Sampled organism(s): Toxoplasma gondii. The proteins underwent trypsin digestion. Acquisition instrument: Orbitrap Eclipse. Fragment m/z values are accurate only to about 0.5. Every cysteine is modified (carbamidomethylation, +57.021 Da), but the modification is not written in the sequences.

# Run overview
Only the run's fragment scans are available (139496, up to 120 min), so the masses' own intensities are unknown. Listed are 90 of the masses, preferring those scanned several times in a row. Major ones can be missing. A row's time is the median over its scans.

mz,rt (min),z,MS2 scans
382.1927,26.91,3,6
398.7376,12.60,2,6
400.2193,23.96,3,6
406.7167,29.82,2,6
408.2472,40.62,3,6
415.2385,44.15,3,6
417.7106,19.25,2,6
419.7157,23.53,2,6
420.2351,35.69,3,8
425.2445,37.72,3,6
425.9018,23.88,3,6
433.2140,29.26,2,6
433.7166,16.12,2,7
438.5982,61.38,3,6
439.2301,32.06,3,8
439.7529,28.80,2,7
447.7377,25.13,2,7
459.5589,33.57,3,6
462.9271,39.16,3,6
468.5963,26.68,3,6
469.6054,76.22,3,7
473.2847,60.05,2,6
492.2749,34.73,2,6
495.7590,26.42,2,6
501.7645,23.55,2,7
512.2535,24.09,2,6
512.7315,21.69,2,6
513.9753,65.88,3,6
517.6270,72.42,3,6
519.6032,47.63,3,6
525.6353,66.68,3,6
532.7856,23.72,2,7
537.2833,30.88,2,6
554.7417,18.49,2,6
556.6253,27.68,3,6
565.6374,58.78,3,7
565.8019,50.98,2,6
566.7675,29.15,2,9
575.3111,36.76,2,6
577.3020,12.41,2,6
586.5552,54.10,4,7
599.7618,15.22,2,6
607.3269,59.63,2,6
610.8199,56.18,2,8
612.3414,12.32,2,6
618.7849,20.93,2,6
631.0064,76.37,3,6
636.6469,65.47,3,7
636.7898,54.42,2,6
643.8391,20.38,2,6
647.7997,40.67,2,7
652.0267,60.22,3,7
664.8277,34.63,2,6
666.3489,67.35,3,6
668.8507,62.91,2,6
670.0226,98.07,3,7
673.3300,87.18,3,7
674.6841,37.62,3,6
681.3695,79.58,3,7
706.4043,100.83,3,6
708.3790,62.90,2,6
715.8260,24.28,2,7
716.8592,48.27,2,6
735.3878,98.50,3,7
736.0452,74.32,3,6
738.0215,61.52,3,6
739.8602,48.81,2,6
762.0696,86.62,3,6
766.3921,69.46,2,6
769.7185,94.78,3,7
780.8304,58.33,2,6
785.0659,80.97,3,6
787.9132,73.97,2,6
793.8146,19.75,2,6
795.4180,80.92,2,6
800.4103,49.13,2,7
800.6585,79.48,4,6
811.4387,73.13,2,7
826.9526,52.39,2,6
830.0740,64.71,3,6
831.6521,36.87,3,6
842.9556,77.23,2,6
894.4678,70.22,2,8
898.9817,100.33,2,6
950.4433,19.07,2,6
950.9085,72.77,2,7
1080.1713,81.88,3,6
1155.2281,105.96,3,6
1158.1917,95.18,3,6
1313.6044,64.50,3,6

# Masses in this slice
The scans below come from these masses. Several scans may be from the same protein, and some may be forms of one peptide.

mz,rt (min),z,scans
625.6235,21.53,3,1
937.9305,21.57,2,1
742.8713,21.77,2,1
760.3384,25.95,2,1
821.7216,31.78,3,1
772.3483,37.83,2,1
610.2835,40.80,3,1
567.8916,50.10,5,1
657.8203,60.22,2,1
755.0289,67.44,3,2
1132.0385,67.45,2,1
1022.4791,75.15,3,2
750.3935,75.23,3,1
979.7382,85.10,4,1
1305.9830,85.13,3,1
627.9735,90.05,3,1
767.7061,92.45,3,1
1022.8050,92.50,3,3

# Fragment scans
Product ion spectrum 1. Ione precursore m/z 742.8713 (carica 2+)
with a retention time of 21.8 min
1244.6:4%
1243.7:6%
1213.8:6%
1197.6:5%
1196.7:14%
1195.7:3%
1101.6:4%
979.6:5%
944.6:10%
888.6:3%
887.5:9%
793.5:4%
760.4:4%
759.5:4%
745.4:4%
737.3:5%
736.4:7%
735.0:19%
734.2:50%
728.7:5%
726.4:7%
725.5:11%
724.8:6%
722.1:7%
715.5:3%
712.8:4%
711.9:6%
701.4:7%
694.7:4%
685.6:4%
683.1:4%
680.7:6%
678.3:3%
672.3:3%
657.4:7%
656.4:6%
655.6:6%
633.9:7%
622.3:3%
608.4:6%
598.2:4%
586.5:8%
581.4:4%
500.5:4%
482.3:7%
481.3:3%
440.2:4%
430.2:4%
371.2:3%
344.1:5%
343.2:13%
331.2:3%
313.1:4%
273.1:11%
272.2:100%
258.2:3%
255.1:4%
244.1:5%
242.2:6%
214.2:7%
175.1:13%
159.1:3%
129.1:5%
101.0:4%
Peptide: QLAADVADGEKDPR
Chance of being right: 99%
Explained peaks:
m/z 272.2: y2
m/z 734.2: prec-H2O^2
m/z 1196.7: b12-NH3
m/z 175.1: y1
m/z 887.5: y8
m/z 214.2: a2
m/z 701.4: y6
m/z 482.3: b5-NH3
m/z 242.2: b2
m/z 1243.7: y12
m/z 1197.6: b12-NH3 13C
m/z 313.1: b3
m/z 1244.6: y12 13C
m/z 101.0: a1
m/z 255.1: y2-NH3
m/z 581.4: b6-NH3
m/z 1101.6: y10
m/z 481.3: b5-H2O
m/z 888.6: y8 13C
m/z 622.3: y12^2

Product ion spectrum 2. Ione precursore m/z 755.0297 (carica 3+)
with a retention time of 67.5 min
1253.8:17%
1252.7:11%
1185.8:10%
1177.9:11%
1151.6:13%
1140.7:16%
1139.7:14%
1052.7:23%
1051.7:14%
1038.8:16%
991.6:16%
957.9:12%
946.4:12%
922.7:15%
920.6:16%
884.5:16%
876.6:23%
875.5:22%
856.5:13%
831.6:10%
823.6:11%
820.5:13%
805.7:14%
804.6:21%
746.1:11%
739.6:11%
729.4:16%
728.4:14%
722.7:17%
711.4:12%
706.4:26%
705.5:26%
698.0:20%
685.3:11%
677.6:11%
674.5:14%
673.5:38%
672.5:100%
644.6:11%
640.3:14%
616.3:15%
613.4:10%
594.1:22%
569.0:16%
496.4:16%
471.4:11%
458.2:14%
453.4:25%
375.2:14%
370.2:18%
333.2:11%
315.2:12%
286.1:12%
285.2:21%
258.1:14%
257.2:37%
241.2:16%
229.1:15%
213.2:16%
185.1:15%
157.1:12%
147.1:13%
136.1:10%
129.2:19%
Peptide: GVQAGEAEAAVECATM(ox)PSIVTR
Chance of being right: 90%
Explained peaks:
m/z 672.5: y6
m/z 673.5: y6 13C
m/z 257.2: a3
m/z 285.2: b3
m/z 129.2: a2
m/z 991.6: y9
m/z 884.5: b10
m/z 920.6: y8
m/z 496.4: y9^2
m/z 375.2: y3
m/z 1151.6: y10
m/z 157.1: b2 or y1-H2O
m/z 471.4: y4-NH3
m/z 613.4: b7

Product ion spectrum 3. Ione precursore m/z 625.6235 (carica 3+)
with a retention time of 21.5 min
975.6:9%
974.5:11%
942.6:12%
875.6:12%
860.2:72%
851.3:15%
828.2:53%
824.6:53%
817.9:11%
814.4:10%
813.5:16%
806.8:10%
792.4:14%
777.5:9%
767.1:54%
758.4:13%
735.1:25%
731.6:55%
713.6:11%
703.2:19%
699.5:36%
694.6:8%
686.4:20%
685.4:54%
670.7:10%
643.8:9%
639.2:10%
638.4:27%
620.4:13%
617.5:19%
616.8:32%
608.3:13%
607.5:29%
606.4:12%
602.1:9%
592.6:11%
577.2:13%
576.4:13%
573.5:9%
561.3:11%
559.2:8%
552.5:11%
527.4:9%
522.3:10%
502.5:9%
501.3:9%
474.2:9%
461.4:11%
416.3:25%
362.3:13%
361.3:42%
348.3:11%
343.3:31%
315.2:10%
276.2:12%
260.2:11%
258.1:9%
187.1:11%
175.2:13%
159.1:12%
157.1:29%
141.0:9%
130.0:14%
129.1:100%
Peptide: GVADAGEGM(ox)EEKPGDIQR
Chance of being right: 99%
Explained peaks:
m/z 129.1: a2
m/z 860.2: y16^2
m/z 731.6: y13^2
m/z 767.1: y14^2
m/z 685.4: y6
m/z 824.6: y15^2
m/z 343.3: b4 or y6^2
m/z 157.1: b2 or y1-H2O
m/z 638.4: y11^2
m/z 416.3: y3
m/z 686.4: y6 13C
m/z 703.2: y12^2
m/z 813.5: y7
m/z 175.2: y1
m/z 942.6: y8
m/z 315.2: a4
m/z 814.4: y7 13C

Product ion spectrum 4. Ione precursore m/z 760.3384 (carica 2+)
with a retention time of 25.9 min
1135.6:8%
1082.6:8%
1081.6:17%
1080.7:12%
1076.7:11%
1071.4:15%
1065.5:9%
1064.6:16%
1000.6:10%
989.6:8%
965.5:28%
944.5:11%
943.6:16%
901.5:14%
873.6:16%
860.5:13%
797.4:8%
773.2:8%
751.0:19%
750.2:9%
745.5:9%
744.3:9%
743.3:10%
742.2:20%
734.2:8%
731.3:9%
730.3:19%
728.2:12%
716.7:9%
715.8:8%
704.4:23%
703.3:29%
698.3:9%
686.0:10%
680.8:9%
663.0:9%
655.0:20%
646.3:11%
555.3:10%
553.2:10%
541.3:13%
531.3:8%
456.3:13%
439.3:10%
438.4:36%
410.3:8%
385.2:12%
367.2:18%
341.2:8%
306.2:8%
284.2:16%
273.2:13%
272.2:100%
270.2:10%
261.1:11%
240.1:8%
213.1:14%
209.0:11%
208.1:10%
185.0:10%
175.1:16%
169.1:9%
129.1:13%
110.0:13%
Peptide: DPATAVSAEM(ox)GSDPR
Chance of being right: 99%
Explained peaks:
m/z 272.2: y2
m/z 438.4: b5-H2O
m/z 965.5: y9
m/z 367.2: b4-H2O
m/z 175.1: y1
m/z 1064.6: y10
m/z 284.2: b3
m/z 213.1: b2
m/z 456.3: b5
m/z 385.2: b4
m/z 439.3: b5-H2O 13C
m/z 555.3: b6
m/z 1065.5: y10 13C
m/z 1135.6: y11
m/z 531.3: y5
m/z 989.6: b10

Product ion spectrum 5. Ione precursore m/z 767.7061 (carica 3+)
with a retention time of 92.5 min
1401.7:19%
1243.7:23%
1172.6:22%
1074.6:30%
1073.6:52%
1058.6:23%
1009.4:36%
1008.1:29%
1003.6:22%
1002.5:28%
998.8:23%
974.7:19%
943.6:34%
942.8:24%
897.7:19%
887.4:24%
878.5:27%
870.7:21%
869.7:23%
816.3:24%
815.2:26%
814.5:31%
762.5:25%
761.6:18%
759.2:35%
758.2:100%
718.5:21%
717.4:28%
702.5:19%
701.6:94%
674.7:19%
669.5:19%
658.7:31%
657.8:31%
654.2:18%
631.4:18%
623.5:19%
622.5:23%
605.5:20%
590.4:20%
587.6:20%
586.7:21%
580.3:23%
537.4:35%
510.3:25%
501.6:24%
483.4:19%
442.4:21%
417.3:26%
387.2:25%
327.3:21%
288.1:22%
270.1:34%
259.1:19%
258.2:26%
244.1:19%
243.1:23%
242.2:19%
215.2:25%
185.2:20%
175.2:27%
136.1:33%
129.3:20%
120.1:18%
Peptide: SSLEEQILSAAVADAVHEM(ox)ER
Chance of being right: 99%
Explained peaks:
m/z 758.2: y14^2
m/z 701.6: y13^2
m/z 1073.6: y9
m/z 537.4: y9^2
m/z 270.1: b3-H2O
m/z 814.5: y15^2
m/z 657.8: y12^2
m/z 1074.6: y9 13C
m/z 1002.5: y8
m/z 717.4: y5
m/z 175.2: y1 or b2
m/z 878.5: y16^2
m/z 417.3: b4
m/z 887.4: y7
m/z 580.3: y4
m/z 1058.6: b10
m/z 1243.7: y11
m/z 622.5: y11^2
m/z 288.1: b3
m/z 1172.6: y10
m/z 1003.6: y8 13C
m/z 1401.7: y13

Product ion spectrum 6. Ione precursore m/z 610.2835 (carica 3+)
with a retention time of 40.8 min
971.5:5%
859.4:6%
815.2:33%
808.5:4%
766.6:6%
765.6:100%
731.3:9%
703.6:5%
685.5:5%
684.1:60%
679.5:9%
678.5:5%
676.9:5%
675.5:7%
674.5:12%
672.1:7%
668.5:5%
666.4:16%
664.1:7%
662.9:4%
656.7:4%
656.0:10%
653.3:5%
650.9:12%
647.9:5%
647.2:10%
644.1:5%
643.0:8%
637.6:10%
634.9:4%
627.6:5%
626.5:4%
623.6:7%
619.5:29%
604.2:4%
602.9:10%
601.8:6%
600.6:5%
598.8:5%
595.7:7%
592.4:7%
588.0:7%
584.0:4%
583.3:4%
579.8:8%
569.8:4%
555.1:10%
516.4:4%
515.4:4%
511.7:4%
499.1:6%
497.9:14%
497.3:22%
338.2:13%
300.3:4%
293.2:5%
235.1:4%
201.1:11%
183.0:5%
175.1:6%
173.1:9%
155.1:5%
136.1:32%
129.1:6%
Peptide: EAVYEEDIRQEEYR
Chance of being right: 99%
Explained peaks:
m/z 765.6: y11^2
m/z 684.1: y10^2
m/z 815.2: y12^2
m/z 136.1: immonium Y
m/z 619.5: y9^2
m/z 497.3: y7^2
m/z 338.2: y2
m/z 201.1: b2
m/z 555.1: y8^2
m/z 173.1: a2
m/z 592.4: b5
m/z 175.1: y1
m/z 300.3: b3

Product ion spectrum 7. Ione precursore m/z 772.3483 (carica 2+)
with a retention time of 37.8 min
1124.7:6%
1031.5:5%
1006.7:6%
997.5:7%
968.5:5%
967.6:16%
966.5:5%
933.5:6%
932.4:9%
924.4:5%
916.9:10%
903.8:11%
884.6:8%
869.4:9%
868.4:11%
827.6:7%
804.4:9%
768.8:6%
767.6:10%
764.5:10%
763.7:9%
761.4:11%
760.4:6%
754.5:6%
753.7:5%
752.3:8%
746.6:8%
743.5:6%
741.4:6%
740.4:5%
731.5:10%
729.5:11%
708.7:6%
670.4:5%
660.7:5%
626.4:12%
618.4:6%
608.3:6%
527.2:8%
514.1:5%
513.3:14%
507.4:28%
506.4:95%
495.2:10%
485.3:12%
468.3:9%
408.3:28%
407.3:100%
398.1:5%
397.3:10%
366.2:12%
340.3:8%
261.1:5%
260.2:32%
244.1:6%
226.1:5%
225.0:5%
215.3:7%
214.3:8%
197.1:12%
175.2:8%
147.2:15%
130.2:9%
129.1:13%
Peptide: QLDGVVGDM(ox)QM(ox)YR
Chance of being right: 99%
Explained peaks:
m/z 513.3: b5
m/z 485.3: y3 or a5
m/z 397.3: b4-NH3
m/z 495.2: b5-H2O
m/z 468.3: y3-NH3
m/z 763.7: prec-H2O^2
m/z 932.4: y7
m/z 214.3: a2
m/z 340.3: b3-NH3
m/z 175.2: y1
m/z 760.4: y5
m/z 933.5: y7 13C
m/z 225.0: b2-NH3
m/z 514.1: b5 13C

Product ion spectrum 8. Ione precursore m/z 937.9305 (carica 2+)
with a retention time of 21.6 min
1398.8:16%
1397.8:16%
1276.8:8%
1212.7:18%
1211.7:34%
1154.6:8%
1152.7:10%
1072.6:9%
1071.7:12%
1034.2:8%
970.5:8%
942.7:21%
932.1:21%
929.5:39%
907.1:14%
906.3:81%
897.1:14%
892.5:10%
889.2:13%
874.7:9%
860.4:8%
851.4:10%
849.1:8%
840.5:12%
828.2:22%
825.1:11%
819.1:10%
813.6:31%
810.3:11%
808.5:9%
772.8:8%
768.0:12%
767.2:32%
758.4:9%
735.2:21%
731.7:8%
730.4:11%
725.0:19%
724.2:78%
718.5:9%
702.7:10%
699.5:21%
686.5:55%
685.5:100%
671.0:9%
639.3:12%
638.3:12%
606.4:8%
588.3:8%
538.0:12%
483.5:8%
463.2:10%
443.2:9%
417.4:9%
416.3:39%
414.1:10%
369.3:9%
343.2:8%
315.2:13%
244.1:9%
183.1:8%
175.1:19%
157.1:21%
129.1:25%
Same neutral mass as scan 3, at another charge and at about the same time. Shared peaks include that scan's y1, y3, y6, y7, y8, y11^2, y14^2 and y16^2.
Peptide: GVADAGEGM(ox)EEKPGDIQR
Chance of being right: 99%
Explained peaks:
m/z 685.5: y6
m/z 686.5: y6 13C
m/z 416.3: y3
m/z 767.2: y14^2
m/z 813.6: y7
m/z 129.1: a2
m/z 157.1: b2
m/z 942.7: y8
m/z 175.1: y1
m/z 315.2: a4
m/z 638.3: y11^2
m/z 1071.7: y9
m/z 730.4: b15^2
m/z 414.1: b5
m/z 417.4: y3 13C
m/z 1072.6: y9 13C
m/z 443.2: a6
m/z 343.2: b4
m/z 588.3: y5
m/z 860.4: y16^2

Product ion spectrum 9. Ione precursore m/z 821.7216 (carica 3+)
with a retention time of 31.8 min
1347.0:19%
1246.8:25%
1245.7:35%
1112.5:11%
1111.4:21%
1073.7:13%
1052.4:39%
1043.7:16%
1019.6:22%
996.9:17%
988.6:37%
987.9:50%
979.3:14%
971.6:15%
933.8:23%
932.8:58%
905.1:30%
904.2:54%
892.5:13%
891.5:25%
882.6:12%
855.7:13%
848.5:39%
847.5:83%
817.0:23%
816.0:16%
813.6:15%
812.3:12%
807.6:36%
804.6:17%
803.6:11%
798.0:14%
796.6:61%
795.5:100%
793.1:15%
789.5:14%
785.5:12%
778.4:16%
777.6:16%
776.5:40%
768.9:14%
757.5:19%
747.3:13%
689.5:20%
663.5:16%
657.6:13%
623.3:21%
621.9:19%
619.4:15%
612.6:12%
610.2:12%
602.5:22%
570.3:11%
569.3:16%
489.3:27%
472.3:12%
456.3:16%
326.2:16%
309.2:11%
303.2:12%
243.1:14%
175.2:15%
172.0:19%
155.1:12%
Peptide: GNATQQGPPHETPEQDSSLSVAGR
Chance of being right: 99%
Explained peaks:
m/z 932.8: y18^2
m/z 904.2: y17^2
m/z 987.9: b19^2 or y19-H2O^2
m/z 776.5: y8
m/z 988.6: b10
m/z 1245.7: y12
m/z 489.3: y5
m/z 1246.8: y12 13C
m/z 891.5: y9
m/z 602.5: y6
m/z 1019.6: y10
m/z 1111.4: y21^2
m/z 623.3: y12^2
m/z 689.5: y7
m/z 172.0: b2
m/z 996.9: y19^2
m/z 326.2: b4-H2O
m/z 777.6: y8 13C
m/z 816.0: prec-H2O^3
m/z 971.6: b10-NH3
m/z 175.2: y1
m/z 798.0: y15-H2O^2
m/z 979.3: b19-H2O^2
m/z 243.1: b3
m/z 855.7: y16^2
m/z 892.5: y9 13C
m/z 472.3: b5
m/z 303.2: y3

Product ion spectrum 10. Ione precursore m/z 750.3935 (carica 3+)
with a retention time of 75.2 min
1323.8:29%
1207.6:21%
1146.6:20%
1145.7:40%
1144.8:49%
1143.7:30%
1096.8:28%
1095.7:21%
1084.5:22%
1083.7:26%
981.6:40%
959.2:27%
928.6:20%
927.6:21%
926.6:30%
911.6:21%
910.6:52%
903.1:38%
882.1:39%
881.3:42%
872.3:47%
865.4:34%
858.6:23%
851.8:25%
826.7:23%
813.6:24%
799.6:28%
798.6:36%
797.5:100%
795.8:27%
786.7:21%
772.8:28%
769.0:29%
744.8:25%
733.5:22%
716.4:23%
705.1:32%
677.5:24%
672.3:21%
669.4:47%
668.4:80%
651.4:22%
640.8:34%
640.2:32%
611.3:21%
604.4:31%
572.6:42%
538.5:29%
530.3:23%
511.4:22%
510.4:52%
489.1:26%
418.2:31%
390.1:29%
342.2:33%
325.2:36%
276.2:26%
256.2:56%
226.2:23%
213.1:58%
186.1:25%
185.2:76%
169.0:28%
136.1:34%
Peptide: VLEM(ox)PNLLVENALEGTPHTR
Chance of being right: 99%
Explained peaks:
m/z 797.5: y7
m/z 668.4: y6
m/z 185.2: a2
m/z 213.1: b2
m/z 510.4: y4
m/z 910.6: y8
m/z 881.3: y16^2
m/z 981.6: y9
m/z 798.6: y7 13C
m/z 342.2: b3
m/z 926.6: b8
m/z 1323.8: y12
m/z 276.2: y2
m/z 744.8: prec-H2O^3
m/z 813.6: b7
m/z 651.4: y6-NH3
m/z 511.4: y4 13C
m/z 1095.7: y10
m/z 927.6: b8 13C
m/z 611.3: y5
m/z 911.6: y8 13C

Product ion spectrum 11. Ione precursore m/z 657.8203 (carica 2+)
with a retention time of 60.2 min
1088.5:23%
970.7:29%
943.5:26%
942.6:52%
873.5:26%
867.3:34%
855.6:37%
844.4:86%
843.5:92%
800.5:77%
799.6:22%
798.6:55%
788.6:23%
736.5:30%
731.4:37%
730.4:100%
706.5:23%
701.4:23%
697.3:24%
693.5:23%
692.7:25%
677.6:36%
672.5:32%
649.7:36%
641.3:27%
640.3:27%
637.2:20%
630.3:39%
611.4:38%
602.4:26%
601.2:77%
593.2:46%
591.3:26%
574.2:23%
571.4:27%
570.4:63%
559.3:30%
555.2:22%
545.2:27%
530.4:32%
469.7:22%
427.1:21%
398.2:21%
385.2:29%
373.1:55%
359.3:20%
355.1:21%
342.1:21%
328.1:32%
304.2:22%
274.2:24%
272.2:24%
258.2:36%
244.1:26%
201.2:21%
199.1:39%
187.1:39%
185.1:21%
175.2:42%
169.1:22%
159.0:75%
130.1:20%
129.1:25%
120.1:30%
Peptide: EGWVLEAPEER
Chance of being right: 99%
Explained peaks:
m/z 730.4: y6
m/z 843.5: y7
m/z 601.2: y5
m/z 373.1: b3
m/z 942.6: y8
m/z 175.2: y1
m/z 187.1: b2
m/z 731.4: y6 13C
m/z 530.4: y4
m/z 943.5: y8 13C
m/z 602.4: y5 13C
m/z 304.2: y2
m/z 169.1: b2-H2O
m/z 355.1: b3-H2O

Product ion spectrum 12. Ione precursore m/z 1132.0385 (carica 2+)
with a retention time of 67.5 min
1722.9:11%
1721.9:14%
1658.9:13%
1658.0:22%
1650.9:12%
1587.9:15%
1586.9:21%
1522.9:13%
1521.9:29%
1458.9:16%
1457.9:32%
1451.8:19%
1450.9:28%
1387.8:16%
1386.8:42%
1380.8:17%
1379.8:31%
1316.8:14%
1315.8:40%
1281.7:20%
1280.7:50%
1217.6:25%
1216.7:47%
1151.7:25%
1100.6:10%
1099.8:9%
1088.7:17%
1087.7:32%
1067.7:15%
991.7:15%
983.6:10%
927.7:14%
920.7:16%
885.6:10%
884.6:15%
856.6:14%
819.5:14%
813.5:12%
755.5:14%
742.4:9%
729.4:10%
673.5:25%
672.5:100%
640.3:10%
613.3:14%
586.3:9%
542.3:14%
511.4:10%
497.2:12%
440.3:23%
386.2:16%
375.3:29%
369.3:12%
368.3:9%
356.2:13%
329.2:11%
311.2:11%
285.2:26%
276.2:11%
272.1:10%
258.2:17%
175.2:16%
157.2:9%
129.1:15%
The same neutral mass as scan 2, at another charge and at about the same time. Shared peaks include scan 2's b3, b7, b10, y3, y6, y8, y9 and y10.
Peptide: GVQAGEAEAAVECATM(ox)PSIVTR
Chance of being right: 99%
Explained peaks:
m/z 672.5: y6
m/z 1280.7: y11
m/z 1379.8: y12
m/z 375.3: y3
m/z 1521.9: y14
m/z 1450.9: y13
m/z 285.2: b3
m/z 673.5: y6 13C
m/z 1151.7: y10
m/z 1281.7: y11 13C
m/z 1451.8: y13 13C
m/z 258.2: y2-H2O
m/z 1380.8: y12 13C
m/z 920.7: y8
m/z 175.2: y1
m/z 129.1: a2
m/z 884.6: b10
m/z 991.7: y9
m/z 542.3: b6
m/z 856.6: a10
m/z 819.5: y7
m/z 1721.9: y16
m/z 613.3: b7
m/z 1522.9: y14 13C
m/z 356.2: b4
m/z 1650.9: y15
m/z 813.5: b9
m/z 1722.9: y16 13C
m/z 276.2: y2
m/z 983.6: b11
m/z 885.6: b10 13C
m/z 742.4: b8
m/z 157.2: b2

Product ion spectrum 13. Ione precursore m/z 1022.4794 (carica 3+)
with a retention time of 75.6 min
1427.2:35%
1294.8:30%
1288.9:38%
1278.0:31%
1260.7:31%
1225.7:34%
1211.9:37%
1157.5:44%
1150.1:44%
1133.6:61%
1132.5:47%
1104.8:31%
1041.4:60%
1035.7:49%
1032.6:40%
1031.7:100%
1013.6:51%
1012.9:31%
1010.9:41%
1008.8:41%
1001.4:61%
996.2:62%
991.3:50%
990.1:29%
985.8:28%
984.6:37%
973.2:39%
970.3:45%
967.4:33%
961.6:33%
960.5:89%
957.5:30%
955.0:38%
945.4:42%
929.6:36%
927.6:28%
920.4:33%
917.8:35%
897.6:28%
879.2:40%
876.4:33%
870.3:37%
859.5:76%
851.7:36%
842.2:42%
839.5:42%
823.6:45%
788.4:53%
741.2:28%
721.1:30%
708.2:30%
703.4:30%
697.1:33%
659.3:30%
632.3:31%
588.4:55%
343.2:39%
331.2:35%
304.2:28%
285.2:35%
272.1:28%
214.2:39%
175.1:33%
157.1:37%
Peptide: AAAAEAFPHYQPVM(ox)SAM(ox)QTATAEAGLWGR
Chance of being right: 90%
Explained peaks:
m/z 1031.7: y10
m/z 960.5: y9
m/z 859.5: y8
m/z 588.4: y5
m/z 788.4: y7
m/z 1132.5: y11
m/z 1157.5: b11
m/z 1032.6: y10 13C
m/z 214.2: b3 or y2-H2O
m/z 955.0: y18^2
m/z 157.1: y1-H2O
m/z 285.2: b4
m/z 175.1: y1
m/z 967.4: b18^2
m/z 961.6: y9 13C
m/z 632.3: b7
m/z 1260.7: y12
m/z 659.3: y6
m/z 897.6: y17-H2O^2

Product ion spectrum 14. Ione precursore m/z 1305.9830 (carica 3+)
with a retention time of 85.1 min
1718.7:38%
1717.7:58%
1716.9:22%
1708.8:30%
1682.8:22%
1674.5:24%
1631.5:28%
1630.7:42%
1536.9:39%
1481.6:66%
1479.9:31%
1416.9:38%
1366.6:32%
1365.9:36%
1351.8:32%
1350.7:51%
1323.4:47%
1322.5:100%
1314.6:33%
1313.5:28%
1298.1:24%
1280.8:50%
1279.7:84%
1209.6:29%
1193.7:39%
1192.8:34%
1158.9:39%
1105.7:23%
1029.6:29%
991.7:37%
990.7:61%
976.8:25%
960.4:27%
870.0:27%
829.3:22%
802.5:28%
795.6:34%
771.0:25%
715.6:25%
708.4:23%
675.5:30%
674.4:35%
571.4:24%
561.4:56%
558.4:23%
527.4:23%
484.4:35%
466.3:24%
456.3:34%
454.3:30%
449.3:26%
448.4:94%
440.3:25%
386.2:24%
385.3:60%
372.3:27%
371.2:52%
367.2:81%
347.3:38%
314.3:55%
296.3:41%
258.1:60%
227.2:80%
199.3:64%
Peptide: LISAVSSGLQETSPETHQDSLQQEASSDTSQLLTSLK
Chance of being right: 99%
Explained peaks:
m/z 1322.5: y24^2
m/z 448.4: y4
m/z 1279.7: y12
m/z 367.2: b4-H2O
m/z 227.2: b2
m/z 199.3: a2
m/z 990.7: y9
m/z 385.3: b4
m/z 561.4: y5
m/z 314.3: b3
m/z 1350.7: y13
m/z 1280.8: y12 13C
m/z 1158.9: y21^2
m/z 347.3: y3
m/z 991.7: y9 13C
m/z 1365.9: y25^2
m/z 674.4: y6
m/z 484.4: b5
m/z 1192.8: y11
m/z 1351.8: y13 13C
m/z 1479.9: y14
m/z 802.5: y7
m/z 449.3: y4 13C
m/z 715.6: b8
m/z 571.4: b6
m/z 466.3: b5-H2O
m/z 1105.7: y10
m/z 1716.9: y32^2

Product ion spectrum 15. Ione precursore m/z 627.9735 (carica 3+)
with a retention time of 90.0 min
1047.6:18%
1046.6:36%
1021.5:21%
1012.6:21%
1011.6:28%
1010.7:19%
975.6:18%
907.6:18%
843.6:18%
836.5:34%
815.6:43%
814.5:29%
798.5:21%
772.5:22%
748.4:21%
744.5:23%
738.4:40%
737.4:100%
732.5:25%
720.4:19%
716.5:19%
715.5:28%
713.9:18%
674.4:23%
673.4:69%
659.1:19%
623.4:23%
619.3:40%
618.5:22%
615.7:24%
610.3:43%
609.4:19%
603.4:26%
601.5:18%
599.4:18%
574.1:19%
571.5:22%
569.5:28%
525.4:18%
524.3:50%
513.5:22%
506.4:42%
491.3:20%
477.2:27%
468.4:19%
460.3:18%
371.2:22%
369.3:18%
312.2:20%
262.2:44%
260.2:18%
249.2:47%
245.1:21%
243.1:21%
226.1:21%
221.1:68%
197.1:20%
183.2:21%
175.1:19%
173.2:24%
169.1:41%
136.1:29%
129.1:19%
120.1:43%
Peptide: TFLEQLENAVNVM(ox)DSR
Chance of being right: 99%
Explained peaks:
m/z 737.4: y6
m/z 221.1: a2
m/z 524.3: y4
m/z 249.2: b2
m/z 262.2: y2
m/z 120.1: immonium F
m/z 619.3: b5
m/z 738.4: y6 13C
m/z 1046.6: b9
m/z 836.5: y7
m/z 732.5: b6
m/z 623.4: y5
m/z 744.5: b13-H2O^2
m/z 1021.5: y9
m/z 312.2: y5^2
m/z 491.3: b4
m/z 175.1: y1
m/z 720.4: y6-NH3
m/z 525.4: y4 13C
m/z 369.3: y6^2
m/z 907.6: y8
m/z 1047.6: b9 13C
m/z 975.6: b8

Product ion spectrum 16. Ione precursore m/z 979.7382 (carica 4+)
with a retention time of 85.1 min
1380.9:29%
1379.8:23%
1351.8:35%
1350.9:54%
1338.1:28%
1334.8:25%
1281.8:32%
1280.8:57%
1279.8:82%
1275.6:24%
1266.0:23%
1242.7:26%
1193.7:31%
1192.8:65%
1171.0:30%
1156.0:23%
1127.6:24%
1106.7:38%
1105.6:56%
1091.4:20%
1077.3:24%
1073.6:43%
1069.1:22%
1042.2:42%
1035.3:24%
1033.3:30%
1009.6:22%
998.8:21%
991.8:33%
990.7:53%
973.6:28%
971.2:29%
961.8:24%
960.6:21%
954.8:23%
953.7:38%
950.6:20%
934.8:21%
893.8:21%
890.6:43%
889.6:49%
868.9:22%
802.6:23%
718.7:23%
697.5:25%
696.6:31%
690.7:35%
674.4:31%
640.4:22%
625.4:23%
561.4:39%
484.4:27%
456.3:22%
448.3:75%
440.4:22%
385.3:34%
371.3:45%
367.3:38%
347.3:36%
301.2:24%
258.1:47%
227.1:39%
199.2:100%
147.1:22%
Same neutral mass as scan 14, at another charge and at about the same time. The peaks in common include scan 14's y5, y6, y7, y9, y10, y11, y12 and y13.
Peptide: LISAVSSGLQETSPETHQDSLQQEASSDTSQLLTSLK
Chance of being right: 90%
Explained peaks:
m/z 199.2: a2
m/z 1279.8: y12
m/z 448.3: y4
m/z 1192.8: y11
m/z 1280.8: y12 13C
m/z 1105.6: y10
m/z 1350.9: y13
m/z 990.7: y9
m/z 889.6: y8
m/z 561.4: y5
m/z 227.1: b2
m/z 1106.7: y10 13C
m/z 367.3: b4-H2O
m/z 347.3: y3
m/z 1351.8: y13 13C
m/z 385.3: b4
m/z 991.8: y9 13C
m/z 1193.7: y11 13C
m/z 674.4: y6
m/z 973.6: y9-NH3
m/z 484.4: b5
m/z 802.6: y7
m/z 147.1: y1
m/z 640.4: b7-H2O or y12^2
m/z 1091.4: b21^2

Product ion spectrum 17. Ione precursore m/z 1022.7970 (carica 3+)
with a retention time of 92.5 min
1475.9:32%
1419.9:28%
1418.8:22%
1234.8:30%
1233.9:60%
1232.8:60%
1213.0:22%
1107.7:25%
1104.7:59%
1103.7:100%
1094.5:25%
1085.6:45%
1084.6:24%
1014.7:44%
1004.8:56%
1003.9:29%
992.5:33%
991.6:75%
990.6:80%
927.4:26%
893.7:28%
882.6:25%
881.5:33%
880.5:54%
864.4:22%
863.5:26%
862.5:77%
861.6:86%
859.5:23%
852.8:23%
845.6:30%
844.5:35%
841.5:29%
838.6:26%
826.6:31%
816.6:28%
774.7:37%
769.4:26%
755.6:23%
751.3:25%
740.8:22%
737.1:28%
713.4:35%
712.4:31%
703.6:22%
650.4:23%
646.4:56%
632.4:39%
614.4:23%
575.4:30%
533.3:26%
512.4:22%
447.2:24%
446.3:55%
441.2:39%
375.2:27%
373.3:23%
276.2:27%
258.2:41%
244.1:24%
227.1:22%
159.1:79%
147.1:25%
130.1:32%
Peptide: DGSFGSVTEPEVDAAEGWELESQAEAVEK
Chance of being right: 99%
Explained peaks:
m/z 1103.7: y10
m/z 861.6: y8
m/z 990.6: y9
m/z 159.1: immonium W
m/z 1232.8: y11
m/z 1104.7: y10 13C
m/z 646.4: y6
m/z 446.3: y4
m/z 880.5: b9
m/z 632.4: b7-H2O
m/z 774.7: y7
m/z 881.5: b9 13C
m/z 1475.9: y13
m/z 575.4: y5
m/z 276.2: y2
m/z 375.2: y3
m/z 533.3: b6-H2O
m/z 838.6: y15^2
m/z 751.3: b8
m/z 147.1: y1
m/z 1094.5: y20^2 or b21-H2O^2
m/z 650.4: b7
m/z 1418.8: y12

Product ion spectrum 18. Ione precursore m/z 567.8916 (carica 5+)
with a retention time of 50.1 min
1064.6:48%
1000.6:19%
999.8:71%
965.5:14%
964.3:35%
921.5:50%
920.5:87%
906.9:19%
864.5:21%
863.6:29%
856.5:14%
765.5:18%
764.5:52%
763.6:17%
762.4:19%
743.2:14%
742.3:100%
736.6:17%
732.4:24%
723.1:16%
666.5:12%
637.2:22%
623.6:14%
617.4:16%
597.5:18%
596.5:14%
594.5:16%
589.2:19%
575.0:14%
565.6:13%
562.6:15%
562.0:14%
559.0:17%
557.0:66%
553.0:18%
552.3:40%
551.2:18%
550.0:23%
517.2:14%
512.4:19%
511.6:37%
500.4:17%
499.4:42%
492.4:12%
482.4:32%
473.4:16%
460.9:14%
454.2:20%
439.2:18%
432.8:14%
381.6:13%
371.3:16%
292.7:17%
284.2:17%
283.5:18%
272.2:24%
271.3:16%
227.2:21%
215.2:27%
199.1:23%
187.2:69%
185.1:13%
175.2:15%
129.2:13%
Peptide: QKEIIPEADESVRPQHSEPLTFER
Chance of being right: 80%
Other candidates: another sequence or form (20%)
Explained peaks:
m/z 742.3: y19^3
m/z 920.5: b16-H2O^2
m/z 999.8: y17^2
m/z 499.4: b4 or b13^3
m/z 552.3: y4
m/z 964.3: y16^2
m/z 482.4: b4-NH3
m/z 762.4: y6
m/z 906.9: y15^2
m/z 175.2: y1
m/z 562.0: y14^3
m/z 129.2: b2^2

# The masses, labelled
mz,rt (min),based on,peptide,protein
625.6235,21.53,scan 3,GVADAGEGM(ox)EEKPGDIQR,Uncharacterized protein (A0A7J6JU46)
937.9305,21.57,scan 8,GVADAGEGM(ox)EEKPGDIQR,Uncharacterized protein (A0A7J6JU46)
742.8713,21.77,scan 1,QLAADVADGEKDPR,Uncharacterized protein (A0A7J6JU46)
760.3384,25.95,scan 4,DPATAVSAEM(ox)GSDPR,Uncharacterized protein (A0A7J6JU46)
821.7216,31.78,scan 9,GNATQQGPPHETPEQDSSLSVAGR,Uncharacterized protein (A0A7J6JU46)
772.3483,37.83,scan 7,QLDGVVGDM(ox)QM(ox)YR,Uncharacterized protein (A0A7J6JU46)
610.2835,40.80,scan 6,EAVYEEDIRQEEYR,Uncharacterized protein (A0A7J6JU46)
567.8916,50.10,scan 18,QKEIIPEADESVRPQHSEPLTFER (uncertain),"Uncharacterized protein (A0A7J6JU46), if the peptide is right"
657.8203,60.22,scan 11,EGWVLEAPEER,Uncharacterized protein (A0A7J6JU46)
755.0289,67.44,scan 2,GVQAGEAEAAVECATM(ox)PSIVTR,Uncharacterized protein (A0A7J6JU46)
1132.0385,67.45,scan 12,GVQAGEAEAAVECATM(ox)PSIVTR,Uncharacterized protein (A0A7J6JU46)
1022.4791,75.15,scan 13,AAAAEAFPHYQPVM(ox)SAM(ox)QTATAEAGLWGR,Uncharacterized protein (A0A7J6JU46)
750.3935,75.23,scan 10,VLEM(ox)PNLLVENALEGTPHTR,Uncharacterized protein (A0A7J6JU46)
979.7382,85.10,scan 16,LISAVSSGLQETSPETHQDSLQQEASSDTSQLLTSLK,Uncharacterized protein (A0A7J6JU46)
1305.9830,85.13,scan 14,LISAVSSGLQETSPETHQDSLQQEASSDTSQLLTSLK,Uncharacterized protein (A0A7J6JU46)
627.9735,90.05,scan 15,TFLEQLENAVNVM(ox)DSR,Uncharacterized protein (A0A7J6JU46)
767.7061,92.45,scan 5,SSLEEQILSAAVADAVHEM(ox)ER,Uncharacterized protein (A0A7J6JU46)
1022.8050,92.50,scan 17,DGSFGSVTEPEVDAAEGWELESQAEAVEK,Uncharacterized protein (A0A7J6JU46)

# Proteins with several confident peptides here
- Scans 1, 2, 3, 4, 5, 6, 7, 8, 9, 10, 11, 12, 13, 14, 15, 16 and 17: 14 peptides of Uncharacterized protein (TGRH88_059610, A0A7J6JU46). These scans cover residues 142-165, 243-279, 294-322, 344-356, 385-400, 478-491, 510-530, 766-783, 932-946, 983-996, 1570-1598, 1677-1698, 1801-1820 and 1926-1936 of its 2213 residues. Scan 18 may belong here too.